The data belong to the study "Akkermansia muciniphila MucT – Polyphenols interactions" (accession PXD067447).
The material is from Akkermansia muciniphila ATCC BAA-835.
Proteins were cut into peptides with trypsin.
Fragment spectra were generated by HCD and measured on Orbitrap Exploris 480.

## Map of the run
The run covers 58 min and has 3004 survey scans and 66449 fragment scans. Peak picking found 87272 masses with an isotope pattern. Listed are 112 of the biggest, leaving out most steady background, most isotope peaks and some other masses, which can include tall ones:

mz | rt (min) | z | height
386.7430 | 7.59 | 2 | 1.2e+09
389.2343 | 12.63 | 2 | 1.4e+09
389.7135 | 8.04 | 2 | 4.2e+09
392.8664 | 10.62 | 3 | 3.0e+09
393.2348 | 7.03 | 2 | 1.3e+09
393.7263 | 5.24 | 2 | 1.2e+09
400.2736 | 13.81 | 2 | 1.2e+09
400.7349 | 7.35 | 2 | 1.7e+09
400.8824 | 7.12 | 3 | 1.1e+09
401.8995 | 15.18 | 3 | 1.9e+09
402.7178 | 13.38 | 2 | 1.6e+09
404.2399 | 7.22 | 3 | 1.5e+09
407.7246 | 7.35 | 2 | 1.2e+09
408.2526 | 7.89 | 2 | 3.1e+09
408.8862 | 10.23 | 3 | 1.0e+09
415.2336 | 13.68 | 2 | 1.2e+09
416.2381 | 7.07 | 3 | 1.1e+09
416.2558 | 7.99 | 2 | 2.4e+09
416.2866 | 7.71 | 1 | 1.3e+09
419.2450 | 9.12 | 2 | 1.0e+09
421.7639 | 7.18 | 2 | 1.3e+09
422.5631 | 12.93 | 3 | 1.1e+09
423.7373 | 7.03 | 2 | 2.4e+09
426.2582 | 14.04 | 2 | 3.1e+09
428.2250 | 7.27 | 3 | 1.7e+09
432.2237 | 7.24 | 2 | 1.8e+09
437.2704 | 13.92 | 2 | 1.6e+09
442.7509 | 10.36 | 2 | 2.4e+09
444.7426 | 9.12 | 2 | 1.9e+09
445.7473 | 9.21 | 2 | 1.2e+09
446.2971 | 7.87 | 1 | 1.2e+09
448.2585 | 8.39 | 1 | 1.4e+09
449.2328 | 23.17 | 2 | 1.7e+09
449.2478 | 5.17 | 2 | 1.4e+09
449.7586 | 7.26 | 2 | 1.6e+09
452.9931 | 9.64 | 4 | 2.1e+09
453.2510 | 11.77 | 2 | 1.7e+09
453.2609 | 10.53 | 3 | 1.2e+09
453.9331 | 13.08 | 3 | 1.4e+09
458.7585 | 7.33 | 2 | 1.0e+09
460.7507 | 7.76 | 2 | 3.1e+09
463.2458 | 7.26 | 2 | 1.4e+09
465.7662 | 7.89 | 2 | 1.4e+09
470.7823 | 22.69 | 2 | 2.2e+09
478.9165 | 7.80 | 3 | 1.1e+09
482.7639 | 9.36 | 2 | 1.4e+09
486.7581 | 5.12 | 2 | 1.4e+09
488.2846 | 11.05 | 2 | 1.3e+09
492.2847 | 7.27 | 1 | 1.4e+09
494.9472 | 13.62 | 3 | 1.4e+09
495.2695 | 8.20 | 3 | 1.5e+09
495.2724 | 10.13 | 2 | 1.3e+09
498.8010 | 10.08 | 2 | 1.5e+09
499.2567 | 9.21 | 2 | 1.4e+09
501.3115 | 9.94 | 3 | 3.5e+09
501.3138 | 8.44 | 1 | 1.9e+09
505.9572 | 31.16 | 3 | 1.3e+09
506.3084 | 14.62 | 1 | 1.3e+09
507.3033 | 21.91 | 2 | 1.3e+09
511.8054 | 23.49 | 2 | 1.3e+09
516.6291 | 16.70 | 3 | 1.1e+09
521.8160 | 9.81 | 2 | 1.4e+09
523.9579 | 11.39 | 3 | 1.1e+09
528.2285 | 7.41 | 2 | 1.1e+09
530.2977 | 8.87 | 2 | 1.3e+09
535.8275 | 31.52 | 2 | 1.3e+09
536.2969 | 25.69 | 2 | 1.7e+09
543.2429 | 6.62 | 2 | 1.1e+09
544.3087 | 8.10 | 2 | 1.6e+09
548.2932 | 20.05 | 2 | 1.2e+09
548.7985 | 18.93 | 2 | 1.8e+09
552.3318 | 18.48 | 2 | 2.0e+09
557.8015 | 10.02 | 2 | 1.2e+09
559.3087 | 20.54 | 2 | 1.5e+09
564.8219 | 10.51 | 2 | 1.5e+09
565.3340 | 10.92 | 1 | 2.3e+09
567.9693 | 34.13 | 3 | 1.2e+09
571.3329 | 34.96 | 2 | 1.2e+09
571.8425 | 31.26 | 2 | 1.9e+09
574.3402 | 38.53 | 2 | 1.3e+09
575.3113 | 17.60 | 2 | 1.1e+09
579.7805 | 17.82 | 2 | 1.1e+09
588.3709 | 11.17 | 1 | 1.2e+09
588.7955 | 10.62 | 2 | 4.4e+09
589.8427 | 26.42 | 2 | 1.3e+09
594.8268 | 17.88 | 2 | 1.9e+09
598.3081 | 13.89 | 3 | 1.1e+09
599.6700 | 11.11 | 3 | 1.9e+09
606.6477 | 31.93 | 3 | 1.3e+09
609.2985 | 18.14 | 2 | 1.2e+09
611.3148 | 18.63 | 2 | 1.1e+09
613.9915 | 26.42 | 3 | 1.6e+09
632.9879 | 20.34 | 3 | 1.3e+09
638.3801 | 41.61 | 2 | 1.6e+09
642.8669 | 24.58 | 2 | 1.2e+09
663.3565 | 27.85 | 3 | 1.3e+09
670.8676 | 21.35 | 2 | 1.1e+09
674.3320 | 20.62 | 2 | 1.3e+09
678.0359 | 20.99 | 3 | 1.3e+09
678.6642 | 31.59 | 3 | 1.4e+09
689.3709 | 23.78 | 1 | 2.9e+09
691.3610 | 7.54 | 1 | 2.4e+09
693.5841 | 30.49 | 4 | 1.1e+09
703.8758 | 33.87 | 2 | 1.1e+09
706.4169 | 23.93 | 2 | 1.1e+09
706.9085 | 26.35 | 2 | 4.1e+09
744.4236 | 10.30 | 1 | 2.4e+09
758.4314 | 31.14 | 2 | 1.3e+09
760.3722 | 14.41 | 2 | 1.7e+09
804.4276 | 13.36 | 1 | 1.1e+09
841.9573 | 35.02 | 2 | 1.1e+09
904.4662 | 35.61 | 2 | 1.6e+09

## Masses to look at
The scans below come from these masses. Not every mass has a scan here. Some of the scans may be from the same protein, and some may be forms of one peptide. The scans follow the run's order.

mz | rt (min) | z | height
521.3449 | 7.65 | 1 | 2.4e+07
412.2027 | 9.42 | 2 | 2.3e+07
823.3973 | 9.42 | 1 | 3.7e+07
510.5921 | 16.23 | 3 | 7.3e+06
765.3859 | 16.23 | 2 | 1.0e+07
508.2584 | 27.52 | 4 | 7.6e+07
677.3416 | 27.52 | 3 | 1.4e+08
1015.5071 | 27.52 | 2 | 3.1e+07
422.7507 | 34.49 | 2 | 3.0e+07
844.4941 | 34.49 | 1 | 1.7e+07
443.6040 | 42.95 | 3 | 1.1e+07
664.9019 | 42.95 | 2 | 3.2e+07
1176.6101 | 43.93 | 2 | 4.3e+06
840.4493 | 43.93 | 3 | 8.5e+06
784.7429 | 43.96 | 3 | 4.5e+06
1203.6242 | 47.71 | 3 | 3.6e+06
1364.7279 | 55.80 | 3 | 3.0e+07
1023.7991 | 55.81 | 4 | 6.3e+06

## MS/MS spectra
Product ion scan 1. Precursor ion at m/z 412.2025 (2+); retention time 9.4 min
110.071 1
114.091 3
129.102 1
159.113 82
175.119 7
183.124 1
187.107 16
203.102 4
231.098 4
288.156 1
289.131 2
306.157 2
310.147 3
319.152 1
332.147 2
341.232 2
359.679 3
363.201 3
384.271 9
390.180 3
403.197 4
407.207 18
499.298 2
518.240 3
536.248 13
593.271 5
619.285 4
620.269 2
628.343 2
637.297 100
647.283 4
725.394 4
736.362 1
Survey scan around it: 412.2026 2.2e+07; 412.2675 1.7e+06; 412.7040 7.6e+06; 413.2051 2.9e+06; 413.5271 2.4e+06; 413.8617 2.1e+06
Explained peaks: 637.297 = y5, 159.113 = a2, 407.207 = y3, 187.107 = b2, 536.248 = y4, 175.119 = y1, 231.098 = internal TE, 203.102 = internal TE-CO, 403.197 = p-H2O++, 619.285 = y5-H2O, 390.180 = y3-NH3, 359.679 = y6-H2O++, 310.147 = y5-H2O++, 518.240 = b5, 620.269 = y5-NH3, 306.157 = y2, 289.131 = y2-NH3, 332.147 = internal TET, 319.152 = y5++, 288.156 = b3, 736.362 = y6
Top candidate: SVTETMR, 0.99

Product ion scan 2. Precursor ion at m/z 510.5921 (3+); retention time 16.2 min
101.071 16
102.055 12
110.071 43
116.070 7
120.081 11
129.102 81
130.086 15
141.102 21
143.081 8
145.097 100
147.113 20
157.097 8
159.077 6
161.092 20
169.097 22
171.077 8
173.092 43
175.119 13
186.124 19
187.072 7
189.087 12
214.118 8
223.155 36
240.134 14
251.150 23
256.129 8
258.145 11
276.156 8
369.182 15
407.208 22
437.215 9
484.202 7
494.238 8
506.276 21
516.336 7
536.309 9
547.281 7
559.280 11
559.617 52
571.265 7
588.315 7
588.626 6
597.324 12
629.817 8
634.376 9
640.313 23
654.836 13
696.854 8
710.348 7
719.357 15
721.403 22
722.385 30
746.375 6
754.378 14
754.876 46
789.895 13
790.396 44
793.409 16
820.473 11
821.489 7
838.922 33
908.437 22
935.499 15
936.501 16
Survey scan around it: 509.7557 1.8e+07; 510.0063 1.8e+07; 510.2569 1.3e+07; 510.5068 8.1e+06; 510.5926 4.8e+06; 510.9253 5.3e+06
Explained peaks: 129.102 = y1-H2O, 110.071 = imm H, 223.155 = a2, 251.150 = b2, 640.313 = y12++, 908.437 = y8, 147.113 = y1, 793.409 = y7, 369.182 = b7++, 130.086 = y1-NH3, 102.055 = imm E, 258.145 = y2-H2O, 120.081 = imm F, 437.215 = b4, 536.309 = y4, 696.854 = y13++, 494.238 = b5, 276.156 = y2, 571.265 = b11++, 547.281 = y10++
Top candidate: HIGEGKDAGEFLEK, 0.99
Probable second peptide in the scan: TATSPAAEDEKDVSKVTMR/4 at m/z 509.75, with 173.092 = b2, 175.119 = y1, 407.208 = y3, 506.276 = y4, 721.403 = y6, 820.473 = y7, 935.499 = y8

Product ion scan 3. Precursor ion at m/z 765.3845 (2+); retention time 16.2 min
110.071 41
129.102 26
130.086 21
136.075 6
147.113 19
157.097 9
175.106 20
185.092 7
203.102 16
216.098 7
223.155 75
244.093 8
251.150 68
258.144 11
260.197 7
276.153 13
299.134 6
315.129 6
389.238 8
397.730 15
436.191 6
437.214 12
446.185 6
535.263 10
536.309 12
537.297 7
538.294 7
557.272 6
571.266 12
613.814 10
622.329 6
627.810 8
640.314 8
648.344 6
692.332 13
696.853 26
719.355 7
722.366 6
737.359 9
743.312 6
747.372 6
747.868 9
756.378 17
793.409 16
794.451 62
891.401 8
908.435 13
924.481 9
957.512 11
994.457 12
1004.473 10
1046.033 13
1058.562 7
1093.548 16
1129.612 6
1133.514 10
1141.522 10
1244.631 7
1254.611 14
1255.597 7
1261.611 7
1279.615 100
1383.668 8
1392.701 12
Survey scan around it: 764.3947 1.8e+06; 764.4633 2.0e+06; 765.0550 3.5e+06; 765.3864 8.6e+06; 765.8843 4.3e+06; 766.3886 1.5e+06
The same neutral mass as scan 2, at another charge and at about the same time. The peaks in common include that scan's b11++, y1, y2, y4, y7, y8, y12++ and y13++.
Explained peaks: 1279.615 = y12, 223.155 = a2, 251.150 = b2, 110.071 = imm H, 696.853 = y13++, 129.102 = y1-H2O, 130.086 = y1-NH3, 147.113 = y1, 756.378 = p-H2O++, 1093.548 = y10, 793.409 = y7, 1254.611 = b12, 692.332 = b13++, 908.435 = y8, 276.153 = y2, 536.309 = y4, 1392.701 = y13, 437.214 = b4, 994.457 = b10, 571.266 = b11++, 258.144 = y2-H2O, 1141.522 = b11, 737.359 = b7, 244.093 = internal GEG, 389.238 = y3, 627.810 = b12++, 640.314 = y12++, 891.401 = y8-NH3, 1261.611 = y12-H2O, 622.329 = b6, 722.366 = y6
Top candidate: HIGEGKDAGEFLEK, 0.99

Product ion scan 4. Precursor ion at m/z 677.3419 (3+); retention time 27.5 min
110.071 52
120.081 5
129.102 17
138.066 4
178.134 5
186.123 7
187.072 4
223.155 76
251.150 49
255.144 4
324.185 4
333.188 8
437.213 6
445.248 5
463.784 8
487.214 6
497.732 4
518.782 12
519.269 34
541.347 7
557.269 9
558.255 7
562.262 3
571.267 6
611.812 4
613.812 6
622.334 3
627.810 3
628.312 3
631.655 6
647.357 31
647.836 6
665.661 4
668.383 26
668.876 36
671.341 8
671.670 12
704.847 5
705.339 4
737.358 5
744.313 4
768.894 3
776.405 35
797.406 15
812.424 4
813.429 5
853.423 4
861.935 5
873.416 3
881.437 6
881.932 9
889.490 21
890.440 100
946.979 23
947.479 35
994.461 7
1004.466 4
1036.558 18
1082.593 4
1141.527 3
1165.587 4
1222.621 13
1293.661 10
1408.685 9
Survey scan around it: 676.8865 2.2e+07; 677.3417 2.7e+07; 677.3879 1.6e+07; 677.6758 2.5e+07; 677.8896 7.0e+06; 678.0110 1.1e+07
Compared with scan 2, the neutral mass is about 500.25 Da heavier. Shared peaks include that scan's b2, b4 and b11++. Moved by the same mass: that scan's y1 to 647.357 (y5 here), y2 to 776.405 (y6 here), y4 to 1036.558 (y8 here), y7 to 1293.661 (y11 here), y8 to 1408.685 (y12 here).
Explained peaks: 890.440 = y16++, 223.155 = a2, 110.071 = imm H, 251.150 = b2, 776.405 = y6, 947.479 = y17++ isotope, 519.269 = y4, 647.357 = y5, 946.979 = y17++, 889.490 = y7, 1036.558 = y8, 797.406 = y14++, 1222.621 = y10, 671.670 = p-NH3+++, 518.782 = y8++, 1293.661 = y11, 881.932 = y16-NH3++, 1408.685 = y12, 671.341 = p-H2O+++, 333.188 = y3, 994.461 = b10, 186.123 = internal GK, 571.267 = b11++, 631.655 = y17+++, 437.213 = b4, 881.437 = y16-H2O++, 445.248 = y7++, 737.358 = b7, 704.847 = y12++, 120.081 = imm F, 861.935 = y15++, 497.732 = b10++, 611.812 = y10++, 187.072 = internal GE, 324.185 = y5++, 1141.527 = b11, 628.312 = b12++ isotope, 622.334 = b6, 562.262 = b11-H2O++, 627.810 = b12++, 768.894 = y13++
Top candidate: HIGEGKDAGEFLEKWTRG, 0.99

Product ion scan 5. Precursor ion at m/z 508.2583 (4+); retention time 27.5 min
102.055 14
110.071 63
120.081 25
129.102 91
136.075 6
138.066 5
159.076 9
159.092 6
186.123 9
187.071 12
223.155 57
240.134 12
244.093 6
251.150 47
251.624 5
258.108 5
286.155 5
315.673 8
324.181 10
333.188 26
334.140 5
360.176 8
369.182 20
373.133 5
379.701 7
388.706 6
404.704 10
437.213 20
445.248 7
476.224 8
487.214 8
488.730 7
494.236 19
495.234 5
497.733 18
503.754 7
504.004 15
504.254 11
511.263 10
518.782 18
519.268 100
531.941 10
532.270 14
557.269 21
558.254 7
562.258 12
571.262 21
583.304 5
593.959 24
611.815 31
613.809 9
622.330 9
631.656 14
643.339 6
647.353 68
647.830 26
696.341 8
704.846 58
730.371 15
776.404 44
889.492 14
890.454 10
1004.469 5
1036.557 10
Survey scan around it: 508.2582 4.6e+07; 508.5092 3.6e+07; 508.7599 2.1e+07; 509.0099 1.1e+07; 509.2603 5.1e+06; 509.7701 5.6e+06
Same neutral mass as scan 4, at another charge and at about the same time. Recurring here: scan 4's y6, y7, y7++, y8, y8++, y10++, y12++ and y17+++.
Explained peaks: 519.268 = y4, 110.071 = imm H, 704.846 = y12++, 223.155 = a2, 251.150 = b2, 776.404 = y6, 611.815 = y10++, 333.188 = y3, 120.081 = imm F, 593.959 = y16+++, 571.262 = b11++, 369.182 = b7++, 437.213 = b4, 494.236 = b5, 497.733 = b10++, 518.782 = y8++, 504.004 = p-NH3++++, 631.656 = y17+++, 889.492 = y7, 102.055 = imm E, 187.071 = internal GE, 562.258 = b11-H2O++, 504.254 = p-NH3++++ isotope, 531.941 = y14+++, 324.181 = y5++, 404.704 = b8++, 1036.557 = y8, 159.076 = internal GE-CO, 186.123 = internal GK, 622.330 = b6, 360.176 = b7-H2O++, 315.673 = y5-NH3++, 476.224 = b5-H2O, 503.754 = p-H2O++++, 445.248 = y7++, 488.730 = b10-H2O++, 379.701 = y6-H2O++, 159.092 = imm W, 244.093 = internal GEG, 388.706 = y6++, 373.133 = internal DAGE, 583.304 = y9++, 251.624 = y4-NH3++, 258.108 = internal AGE, 334.140 = internal GEF
Top candidate: HIGEGKDAGEFLEKWTRG, 0.99

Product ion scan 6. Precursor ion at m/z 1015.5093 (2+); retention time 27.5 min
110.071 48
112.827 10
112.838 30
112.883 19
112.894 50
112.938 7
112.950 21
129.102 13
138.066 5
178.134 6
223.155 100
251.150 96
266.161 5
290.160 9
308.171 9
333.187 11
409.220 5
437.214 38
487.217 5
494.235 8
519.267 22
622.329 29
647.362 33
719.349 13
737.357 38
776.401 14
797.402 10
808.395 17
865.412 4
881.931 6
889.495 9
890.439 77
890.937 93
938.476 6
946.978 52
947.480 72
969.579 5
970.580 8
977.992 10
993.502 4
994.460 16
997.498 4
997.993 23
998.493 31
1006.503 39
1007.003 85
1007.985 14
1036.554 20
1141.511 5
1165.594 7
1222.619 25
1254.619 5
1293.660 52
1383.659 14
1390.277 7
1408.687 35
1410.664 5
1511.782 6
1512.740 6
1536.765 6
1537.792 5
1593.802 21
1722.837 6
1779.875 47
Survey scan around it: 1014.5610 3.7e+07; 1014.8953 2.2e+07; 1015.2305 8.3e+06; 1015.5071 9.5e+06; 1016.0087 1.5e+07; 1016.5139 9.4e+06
The same neutral mass as scan 5, at another charge and at about the same time. Shared peaks include scan 5's b4, b5, b6, y3, y4, y6, y7 and y8.
Explained peaks: 223.155 = a2, 251.150 = b2, 890.937 = b16-H2O++, 1007.003 = p-NH3++, 890.439 = y16++, 947.480 = y17++ isotope, 1293.660 = y11, 946.978 = y17++, 110.071 = imm H, 1779.875 = y16, 1006.503 = p-H2O++, 737.357 = b7, 437.214 = b4, 1408.687 = y12, 647.362 = y5, 622.329 = b6, 1222.619 = y10, 519.267 = y4, 1593.802 = y14, 1036.554 = y8, 808.395 = b8, 994.460 = b10, 776.401 = y6, 1383.659 = b13, 719.349 = b7-H2O, 333.187 = y3, 977.992 = b17++, 797.402 = y14++, 308.171 = b3, 889.495 = y7, 290.160 = b3-H2O, 494.235 = b5, 1165.594 = y9, 1722.837 = y15, 938.476 = y17-NH3++, 881.931 = y16-NH3++, 1536.765 = y13, 1254.619 = b12, 409.220 = a4, 1141.511 = b11, 865.412 = b9
Top candidate: HIGEGKDAGEFLEKWTRG, 0.99

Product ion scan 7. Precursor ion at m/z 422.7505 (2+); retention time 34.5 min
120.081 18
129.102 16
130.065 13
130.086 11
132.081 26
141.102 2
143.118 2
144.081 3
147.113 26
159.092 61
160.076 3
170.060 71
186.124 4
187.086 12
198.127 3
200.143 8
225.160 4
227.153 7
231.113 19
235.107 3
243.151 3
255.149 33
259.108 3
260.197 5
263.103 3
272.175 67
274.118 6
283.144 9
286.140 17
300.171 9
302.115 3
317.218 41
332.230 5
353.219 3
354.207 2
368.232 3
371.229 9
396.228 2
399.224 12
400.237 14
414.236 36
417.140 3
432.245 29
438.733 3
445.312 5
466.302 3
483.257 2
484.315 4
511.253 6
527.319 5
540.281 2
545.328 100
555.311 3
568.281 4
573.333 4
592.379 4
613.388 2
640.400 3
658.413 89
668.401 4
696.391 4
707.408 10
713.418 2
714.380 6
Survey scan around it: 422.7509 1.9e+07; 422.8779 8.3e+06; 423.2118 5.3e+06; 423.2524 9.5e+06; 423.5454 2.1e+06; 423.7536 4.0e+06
Explained peaks: 545.328 = y5, 658.413 = y6, 272.175 = a2, 159.092 = imm W, 317.218 = y3, 414.236 = p-NH3++, 432.245 = y4, 147.113 = y1, 286.140 = internal LDG, 129.102 = y1-H2O, 399.224 = internal ILDG, 130.086 = y1-NH3, 300.171 = b2, 260.197 = y2, 527.319 = y5-H2O, 640.400 = y6-H2O
Top candidate: WILDGLK, 0.99

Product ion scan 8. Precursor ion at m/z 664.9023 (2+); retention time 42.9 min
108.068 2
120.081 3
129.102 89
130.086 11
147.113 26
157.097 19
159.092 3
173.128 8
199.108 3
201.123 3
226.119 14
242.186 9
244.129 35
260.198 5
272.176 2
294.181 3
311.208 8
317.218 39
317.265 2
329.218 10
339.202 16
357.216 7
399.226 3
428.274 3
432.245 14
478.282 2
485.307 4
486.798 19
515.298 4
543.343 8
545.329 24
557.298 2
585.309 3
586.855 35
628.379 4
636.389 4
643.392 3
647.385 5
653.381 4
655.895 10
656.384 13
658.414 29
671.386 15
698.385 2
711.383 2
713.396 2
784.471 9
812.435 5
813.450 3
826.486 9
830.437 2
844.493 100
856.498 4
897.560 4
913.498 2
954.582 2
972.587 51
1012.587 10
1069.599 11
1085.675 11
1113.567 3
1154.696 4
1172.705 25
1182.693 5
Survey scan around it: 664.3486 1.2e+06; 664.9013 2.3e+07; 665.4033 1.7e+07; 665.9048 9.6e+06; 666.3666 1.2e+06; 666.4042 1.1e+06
Relative to scan 7, the neutral mass is about 484.30 Da heavier. Shared peaks include that scan's y1, y2, y3, y4, y5 and y6. Shifted by that mass: scan 7's b2 to 784.471 (b7 here).
Explained peaks: 844.493 = y7, 129.102 = a2, 972.587 = y8, 317.218 = y3, 244.129 = b3, 586.855 = y10++, 658.414 = y6, 147.113 = y1, 1172.705 = y10, 545.329 = y5, 486.798 = y8++, 157.097 = b2, 339.202 = b4-H2O, 671.386 = b6, 226.119 = b3-H2O, 432.245 = y4, 656.384 = p-NH3++, 1069.599 = b10, 130.086 = y1-NH3, 1085.675 = y9, 329.218 = a4, 655.895 = p-H2O++, 1012.587 = b9, 784.471 = b7, 826.486 = y7-H2O, 242.186 = y2-H2O, 543.343 = y9++, 173.128 = internal SL-CO, 357.216 = b4, 1182.693 = b11, 260.198 = y2, 515.298 = internal SLKW, 485.307 = b5, 897.560 = b8, 636.389 = y11++, 653.381 = b6-H2O, 1154.696 = y10-H2O, 399.226 = internal ILDG, 159.092 = imm W, 201.123 = internal SL, 643.392 = a6, 478.282 = y8-NH3++, 954.582 = y8-H2O
Top candidate: GVSLKWILDGLK, 0.99

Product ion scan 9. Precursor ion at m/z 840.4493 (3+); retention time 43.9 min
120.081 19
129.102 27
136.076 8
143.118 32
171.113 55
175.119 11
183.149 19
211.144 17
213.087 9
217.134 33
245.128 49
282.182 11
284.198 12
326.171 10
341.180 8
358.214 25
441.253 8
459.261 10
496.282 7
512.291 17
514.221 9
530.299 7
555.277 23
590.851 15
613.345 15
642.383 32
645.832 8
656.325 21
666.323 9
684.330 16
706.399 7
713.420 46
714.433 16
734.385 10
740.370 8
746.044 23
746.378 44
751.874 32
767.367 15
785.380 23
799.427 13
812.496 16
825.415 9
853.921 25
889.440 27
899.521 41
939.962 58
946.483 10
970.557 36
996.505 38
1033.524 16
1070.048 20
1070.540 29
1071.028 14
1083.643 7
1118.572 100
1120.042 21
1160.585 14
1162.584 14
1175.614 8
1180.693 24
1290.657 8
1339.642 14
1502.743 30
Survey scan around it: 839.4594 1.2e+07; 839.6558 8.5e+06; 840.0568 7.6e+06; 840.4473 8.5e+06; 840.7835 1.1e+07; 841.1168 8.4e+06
Explained peaks: 1118.572 = y19++, 939.962 = y16++, 171.113 = b2, 245.128 = y2-NH3, 746.378 = y19+++ isotope, 996.505 = y17++, 143.118 = a2, 751.874 = y12++, 1502.743 = y12, 889.440 = y15++, 358.214 = y3-NH3, 853.921 = y14++, 746.044 = y19+++, 1070.048 = y18++, 183.149 = internal IP-CO, 120.081 = imm F, 512.291 = y4, 211.144 = internal IP, 1033.524 = y8, 613.345 = y5, 1162.584 = y9, 799.427 = y6, 284.198 = b3, 175.119 = y1, 459.261 = internal PFIT, 946.483 = y7, 213.087 = internal PD, 825.415 = y13++, 1290.657 = y10, 645.832 = y10++, 530.299 = internal PFITA
Top candidate: AVIPFITAGFPDKESFWTHLSR, 0.90
Probable second peptide in the scan: AGQDAAGLTPAASLDPLASVAPDLVAK/3 at m/z 840.45, with 642.383 = y6, 684.330 = b8, 713.420 = y7, 785.380 = b9, 812.496 = y8, 899.521 = y9, 970.557 = y10, 1083.643 = y11, 1180.693 = y12

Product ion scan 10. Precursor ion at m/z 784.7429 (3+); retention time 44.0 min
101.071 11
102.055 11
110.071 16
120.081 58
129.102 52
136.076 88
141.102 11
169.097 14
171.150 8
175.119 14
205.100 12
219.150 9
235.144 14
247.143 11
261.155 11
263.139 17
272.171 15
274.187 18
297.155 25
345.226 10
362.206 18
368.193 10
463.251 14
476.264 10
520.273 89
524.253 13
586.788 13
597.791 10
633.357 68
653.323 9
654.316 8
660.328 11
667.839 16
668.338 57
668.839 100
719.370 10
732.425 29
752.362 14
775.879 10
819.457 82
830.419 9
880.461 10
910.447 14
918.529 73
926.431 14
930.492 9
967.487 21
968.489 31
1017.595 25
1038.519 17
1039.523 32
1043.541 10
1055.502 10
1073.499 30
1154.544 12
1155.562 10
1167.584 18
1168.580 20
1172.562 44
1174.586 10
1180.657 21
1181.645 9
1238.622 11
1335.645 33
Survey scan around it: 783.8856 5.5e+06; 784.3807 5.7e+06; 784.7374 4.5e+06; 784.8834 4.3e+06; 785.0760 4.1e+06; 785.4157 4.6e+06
Explained peaks: 520.273 = y6, 136.076 = imm Y, 819.457 = y9, 918.529 = y10, 633.357 = y7, 120.081 = imm F, 129.102 = y1-H2O, 1172.562 = b10, 1073.499 = b9, 732.425 = y8, 1017.595 = y11, 1180.657 = y12, 362.206 = y4, 263.139 = internal VY, 235.144 = internal VY-CO, 463.251 = y5, 926.431 = b8, 586.788 = b10++, 1154.544 = b10-H2O, 247.143 = internal FV, 261.155 = y3, 102.055 = a1, 219.150 = internal FV-CO
Top candidate: EYKPYTSGFVYVVSVLGTTGGK, 0.99

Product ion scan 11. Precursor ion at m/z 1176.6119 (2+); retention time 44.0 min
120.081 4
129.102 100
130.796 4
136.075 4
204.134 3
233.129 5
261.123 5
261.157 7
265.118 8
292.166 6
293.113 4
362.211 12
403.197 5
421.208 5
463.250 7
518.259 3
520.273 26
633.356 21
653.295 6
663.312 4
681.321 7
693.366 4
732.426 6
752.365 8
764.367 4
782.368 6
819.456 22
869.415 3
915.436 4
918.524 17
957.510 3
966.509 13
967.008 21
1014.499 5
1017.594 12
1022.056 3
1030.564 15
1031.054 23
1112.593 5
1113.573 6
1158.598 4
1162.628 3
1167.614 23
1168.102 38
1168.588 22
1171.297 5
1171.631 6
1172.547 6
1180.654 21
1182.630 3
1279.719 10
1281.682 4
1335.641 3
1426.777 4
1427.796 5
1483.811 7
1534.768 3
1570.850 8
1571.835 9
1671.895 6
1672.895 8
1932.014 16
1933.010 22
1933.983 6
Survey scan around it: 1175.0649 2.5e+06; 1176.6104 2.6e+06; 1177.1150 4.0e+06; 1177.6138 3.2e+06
The same neutral mass as scan 10, at another charge and at about the same time. Recurring here: that scan's y5, y6, y7, y8, y9, y10, y11 and y12.
Explained peaks: 129.102 = y1-H2O, 1168.102 = p-NH3++, 520.273 = y6, 1167.614 = p-H2O++, 819.456 = y9, 1933.010 = y19 isotope, 967.008 = y19++ isotope, 633.356 = y7, 1180.654 = y12, 918.524 = y10, 1932.014 = y19, 1030.564 = y20++, 966.509 = y19++, 1017.594 = y11, 1279.719 = y13, 265.118 = a2, 1570.850 = y16, 1672.895 = y17 isotope, 261.157 = y3, 1483.811 = y15, 463.250 = y5, 681.321 = b5, 732.426 = y8, 653.295 = internal PYTSGF, 292.166 = internal YK, 1671.895 = y17, 782.368 = b6, 261.123 = internal PY, 421.208 = b3, 403.197 = b3-H2O, 233.129 = internal PY-CO, 663.312 = b5-H2O, 293.113 = b2, 764.367 = b6-H2O, 120.081 = imm F, 136.075 = imm Y, 957.510 = y19-H2O++, 518.259 = b4, 204.134 = y2, 1335.641 = b11
Top candidate: EYKPYTSGFVYVVSVLGTTGGK, 0.99

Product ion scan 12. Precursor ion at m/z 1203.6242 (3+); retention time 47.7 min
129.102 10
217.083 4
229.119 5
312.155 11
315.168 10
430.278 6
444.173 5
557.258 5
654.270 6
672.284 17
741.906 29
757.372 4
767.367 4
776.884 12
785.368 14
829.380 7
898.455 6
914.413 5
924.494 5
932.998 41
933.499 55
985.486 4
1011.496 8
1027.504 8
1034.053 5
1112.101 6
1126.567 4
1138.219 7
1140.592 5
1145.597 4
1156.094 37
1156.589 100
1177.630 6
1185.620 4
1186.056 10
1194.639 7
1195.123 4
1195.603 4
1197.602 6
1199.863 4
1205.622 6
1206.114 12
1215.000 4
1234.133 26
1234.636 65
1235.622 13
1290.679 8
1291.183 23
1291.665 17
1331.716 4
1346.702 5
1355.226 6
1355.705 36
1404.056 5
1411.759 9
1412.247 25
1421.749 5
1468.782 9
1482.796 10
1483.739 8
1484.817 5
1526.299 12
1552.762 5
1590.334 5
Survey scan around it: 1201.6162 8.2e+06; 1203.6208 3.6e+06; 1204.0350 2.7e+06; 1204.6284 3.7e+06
Explained peaks: 1156.589 = y22++ isotope, 1234.636 = y24++ isotope, 933.499 = y18++ isotope, 932.998 = y18++, 1156.094 = y22++, 741.906 = y14++, 1234.133 = y24++, 1291.183 = y25++ isotope, 672.284 = b7, 785.368 = b8, 1206.114 = y23++ isotope, 312.155 = internal DPV, 1482.796 = y14, 1290.679 = y25++, 1027.504 = b10, 430.278 = y4, 898.455 = b9, 654.270 = b7-H2O, 1197.602 = b12, 1205.622 = y23++, 924.494 = y18-NH3++, 557.258 = b6, 229.119 = b2, 757.372 = a8
Top candidate: IDEAGADIIEIGVPFSDPVADGPVIEQASRDALAR picked at isotope +2, 0.90

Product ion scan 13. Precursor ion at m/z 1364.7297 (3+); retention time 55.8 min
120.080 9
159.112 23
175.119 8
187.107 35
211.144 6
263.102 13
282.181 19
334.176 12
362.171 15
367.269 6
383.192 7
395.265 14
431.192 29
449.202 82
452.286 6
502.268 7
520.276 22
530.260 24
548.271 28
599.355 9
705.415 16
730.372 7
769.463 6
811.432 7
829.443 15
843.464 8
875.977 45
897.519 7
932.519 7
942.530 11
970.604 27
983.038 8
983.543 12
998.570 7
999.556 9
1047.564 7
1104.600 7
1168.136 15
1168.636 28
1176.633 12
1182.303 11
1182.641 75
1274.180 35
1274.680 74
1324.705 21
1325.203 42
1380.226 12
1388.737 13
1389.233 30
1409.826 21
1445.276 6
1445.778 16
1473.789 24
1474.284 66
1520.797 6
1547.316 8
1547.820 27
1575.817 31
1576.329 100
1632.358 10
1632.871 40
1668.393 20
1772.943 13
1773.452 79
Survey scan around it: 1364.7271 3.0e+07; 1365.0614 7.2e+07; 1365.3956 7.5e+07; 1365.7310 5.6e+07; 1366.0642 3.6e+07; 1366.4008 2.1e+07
Explained peaks: 1576.329 = y30++ isotope, 449.202 = b4, 1274.680 = y24++ isotope, 1474.284 = y28++ isotope, 875.977 = y17++, 1325.203 = y25++ isotope, 187.107 = b2, 1274.180 = y24++, 1575.817 = y30++, 1389.233 = y26++ isotope, 431.192 = b4-H2O, 1168.636 = y22++ isotope, 548.271 = b5, 970.604 = y10, 1547.820 = y29++ isotope, 530.260 = b5-H2O, 1473.789 = y28++, 159.112 = a2, 520.276 = a5, 1324.705 = y25++, 1409.826 = y14, 282.181 = internal PLA, 1445.778 = y27++ isotope, 705.415 = y14++, 1168.136 = y22++, 362.171 = internal VFD, 829.443 = b8, 395.265 = internal PLAL, 1388.737 = y26++, 1772.943 = y34++, 263.102 = internal FD, 983.543 = y19++ isotope, 1380.226 = y26-NH3++, 334.176 = b3, 942.530 = b9, 1632.358 = y31++, 599.355 = y6-NH3, 999.556 = b10, 120.080 = imm F, 1547.316 = y29++, 983.038 = y19++, 175.119 = y1, 811.432 = b8-H2O, 1047.564 = y20++, 932.519 = y18++, 1445.276 = y27++, 211.144 = internal PL, 452.286 = internal PLALG
Top candidate: SVFDVPLALGFGLQTPDQLETLPEDARPDAAVLGSALLR, 0.99

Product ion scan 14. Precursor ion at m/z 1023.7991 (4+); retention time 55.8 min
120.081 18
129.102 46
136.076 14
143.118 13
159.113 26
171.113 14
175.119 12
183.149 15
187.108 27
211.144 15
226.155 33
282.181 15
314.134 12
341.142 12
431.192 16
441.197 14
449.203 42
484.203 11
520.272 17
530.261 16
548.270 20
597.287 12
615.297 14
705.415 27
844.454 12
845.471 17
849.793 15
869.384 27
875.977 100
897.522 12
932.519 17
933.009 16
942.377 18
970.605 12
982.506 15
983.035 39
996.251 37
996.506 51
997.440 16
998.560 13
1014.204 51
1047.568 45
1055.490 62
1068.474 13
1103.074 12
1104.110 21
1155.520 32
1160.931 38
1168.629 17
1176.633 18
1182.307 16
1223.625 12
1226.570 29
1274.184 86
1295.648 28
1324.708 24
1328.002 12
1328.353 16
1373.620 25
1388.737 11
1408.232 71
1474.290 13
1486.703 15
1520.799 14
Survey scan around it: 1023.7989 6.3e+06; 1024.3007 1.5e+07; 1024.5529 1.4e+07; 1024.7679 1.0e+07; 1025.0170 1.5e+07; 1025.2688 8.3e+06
Same neutral mass as scan 13, at another charge and at about the same time. Recurring here: that scan's y14++, y17++, y18++, y19++, y20++, y24++, y25++ and y26++.
Explained peaks: 875.977 = y17++, 1274.184 = y24++, 1047.568 = y20++, 449.203 = b4, 983.035 = y19++, 187.108 = b2, 705.415 = y14++, 159.113 = a2, 1324.708 = y25++, 1104.110 = y21++, 548.270 = b5, 120.081 = imm F, 932.519 = y18++, 431.192 = b4-H2O, 530.261 = b5-H2O, 1182.307 = y34+++, 849.793 = y24+++, 282.181 = internal PLA, 314.134 = internal TPD, 175.119 = y1, 970.605 = y10, 1388.737 = y26++
Top candidate: SVFDVPLALGFGLQTPDQLETLPEDARPDAAVLGSALLR, 0.90
Probable second peptide in the scan: IPTDSTPVEDPKPTEGSVILQLYKLFASAQGYEDMVR/4 at m/z 1024.52, with 211.144 = b2, 615.297 = b6, 869.384 = y7, 997.440 = y8, 1055.490 = b10, 1068.474 = y9, 1373.620 = y12, 1486.703 = y13

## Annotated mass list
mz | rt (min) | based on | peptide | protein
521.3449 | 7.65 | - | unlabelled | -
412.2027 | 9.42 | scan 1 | SVTETMR | trpA
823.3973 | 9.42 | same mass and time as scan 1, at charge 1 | SVTETMR | trpA
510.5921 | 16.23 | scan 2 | HIGEGKDAGEFLEK | trpA
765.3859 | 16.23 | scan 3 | HIGEGKDAGEFLEK | trpA
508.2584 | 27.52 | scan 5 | HIGEGKDAGEFLEKWTRG | trpA
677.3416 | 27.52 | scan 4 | HIGEGKDAGEFLEKWTRG | trpA
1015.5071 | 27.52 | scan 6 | HIGEGKDAGEFLEKWTRG | trpA
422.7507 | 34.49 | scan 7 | WILDGLK | trpA
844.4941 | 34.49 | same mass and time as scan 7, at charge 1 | WILDGLK | trpA
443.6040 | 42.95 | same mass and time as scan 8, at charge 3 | GVSLKWILDGLK | trpA
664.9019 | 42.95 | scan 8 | GVSLKWILDGLK | trpA
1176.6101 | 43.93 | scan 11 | EYKPYTSGFVYVVSVLGTTGGK | trpA
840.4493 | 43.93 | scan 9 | AVIPFITAGFPDKESFWTHLSR | trpA
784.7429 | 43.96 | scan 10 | EYKPYTSGFVYVVSVLGTTGGK | trpA
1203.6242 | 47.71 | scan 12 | IDEAGADIIEIGVPFSDPVADGPVIEQASRDALAR picked at isotope +2 | trpA
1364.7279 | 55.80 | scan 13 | SVFDVPLALGFGLQTPDQLETLPEDARPDAAVLGSALLR | trpA
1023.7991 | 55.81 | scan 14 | SVFDVPLALGFGLQTPDQLETLPEDARPDAAVLGSALLR | trpA

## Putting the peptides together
- Scans 1, 2, 3, 4, 5, 6, 7, 8, 9, 10, 11, 12, 13 and 14: 9 peptides of Tryptophan synthase alpha chain (trpA, B2ULH0). These scans cover residues 23-91, 169-190, 196-202 and 206-262 of its 262 residues.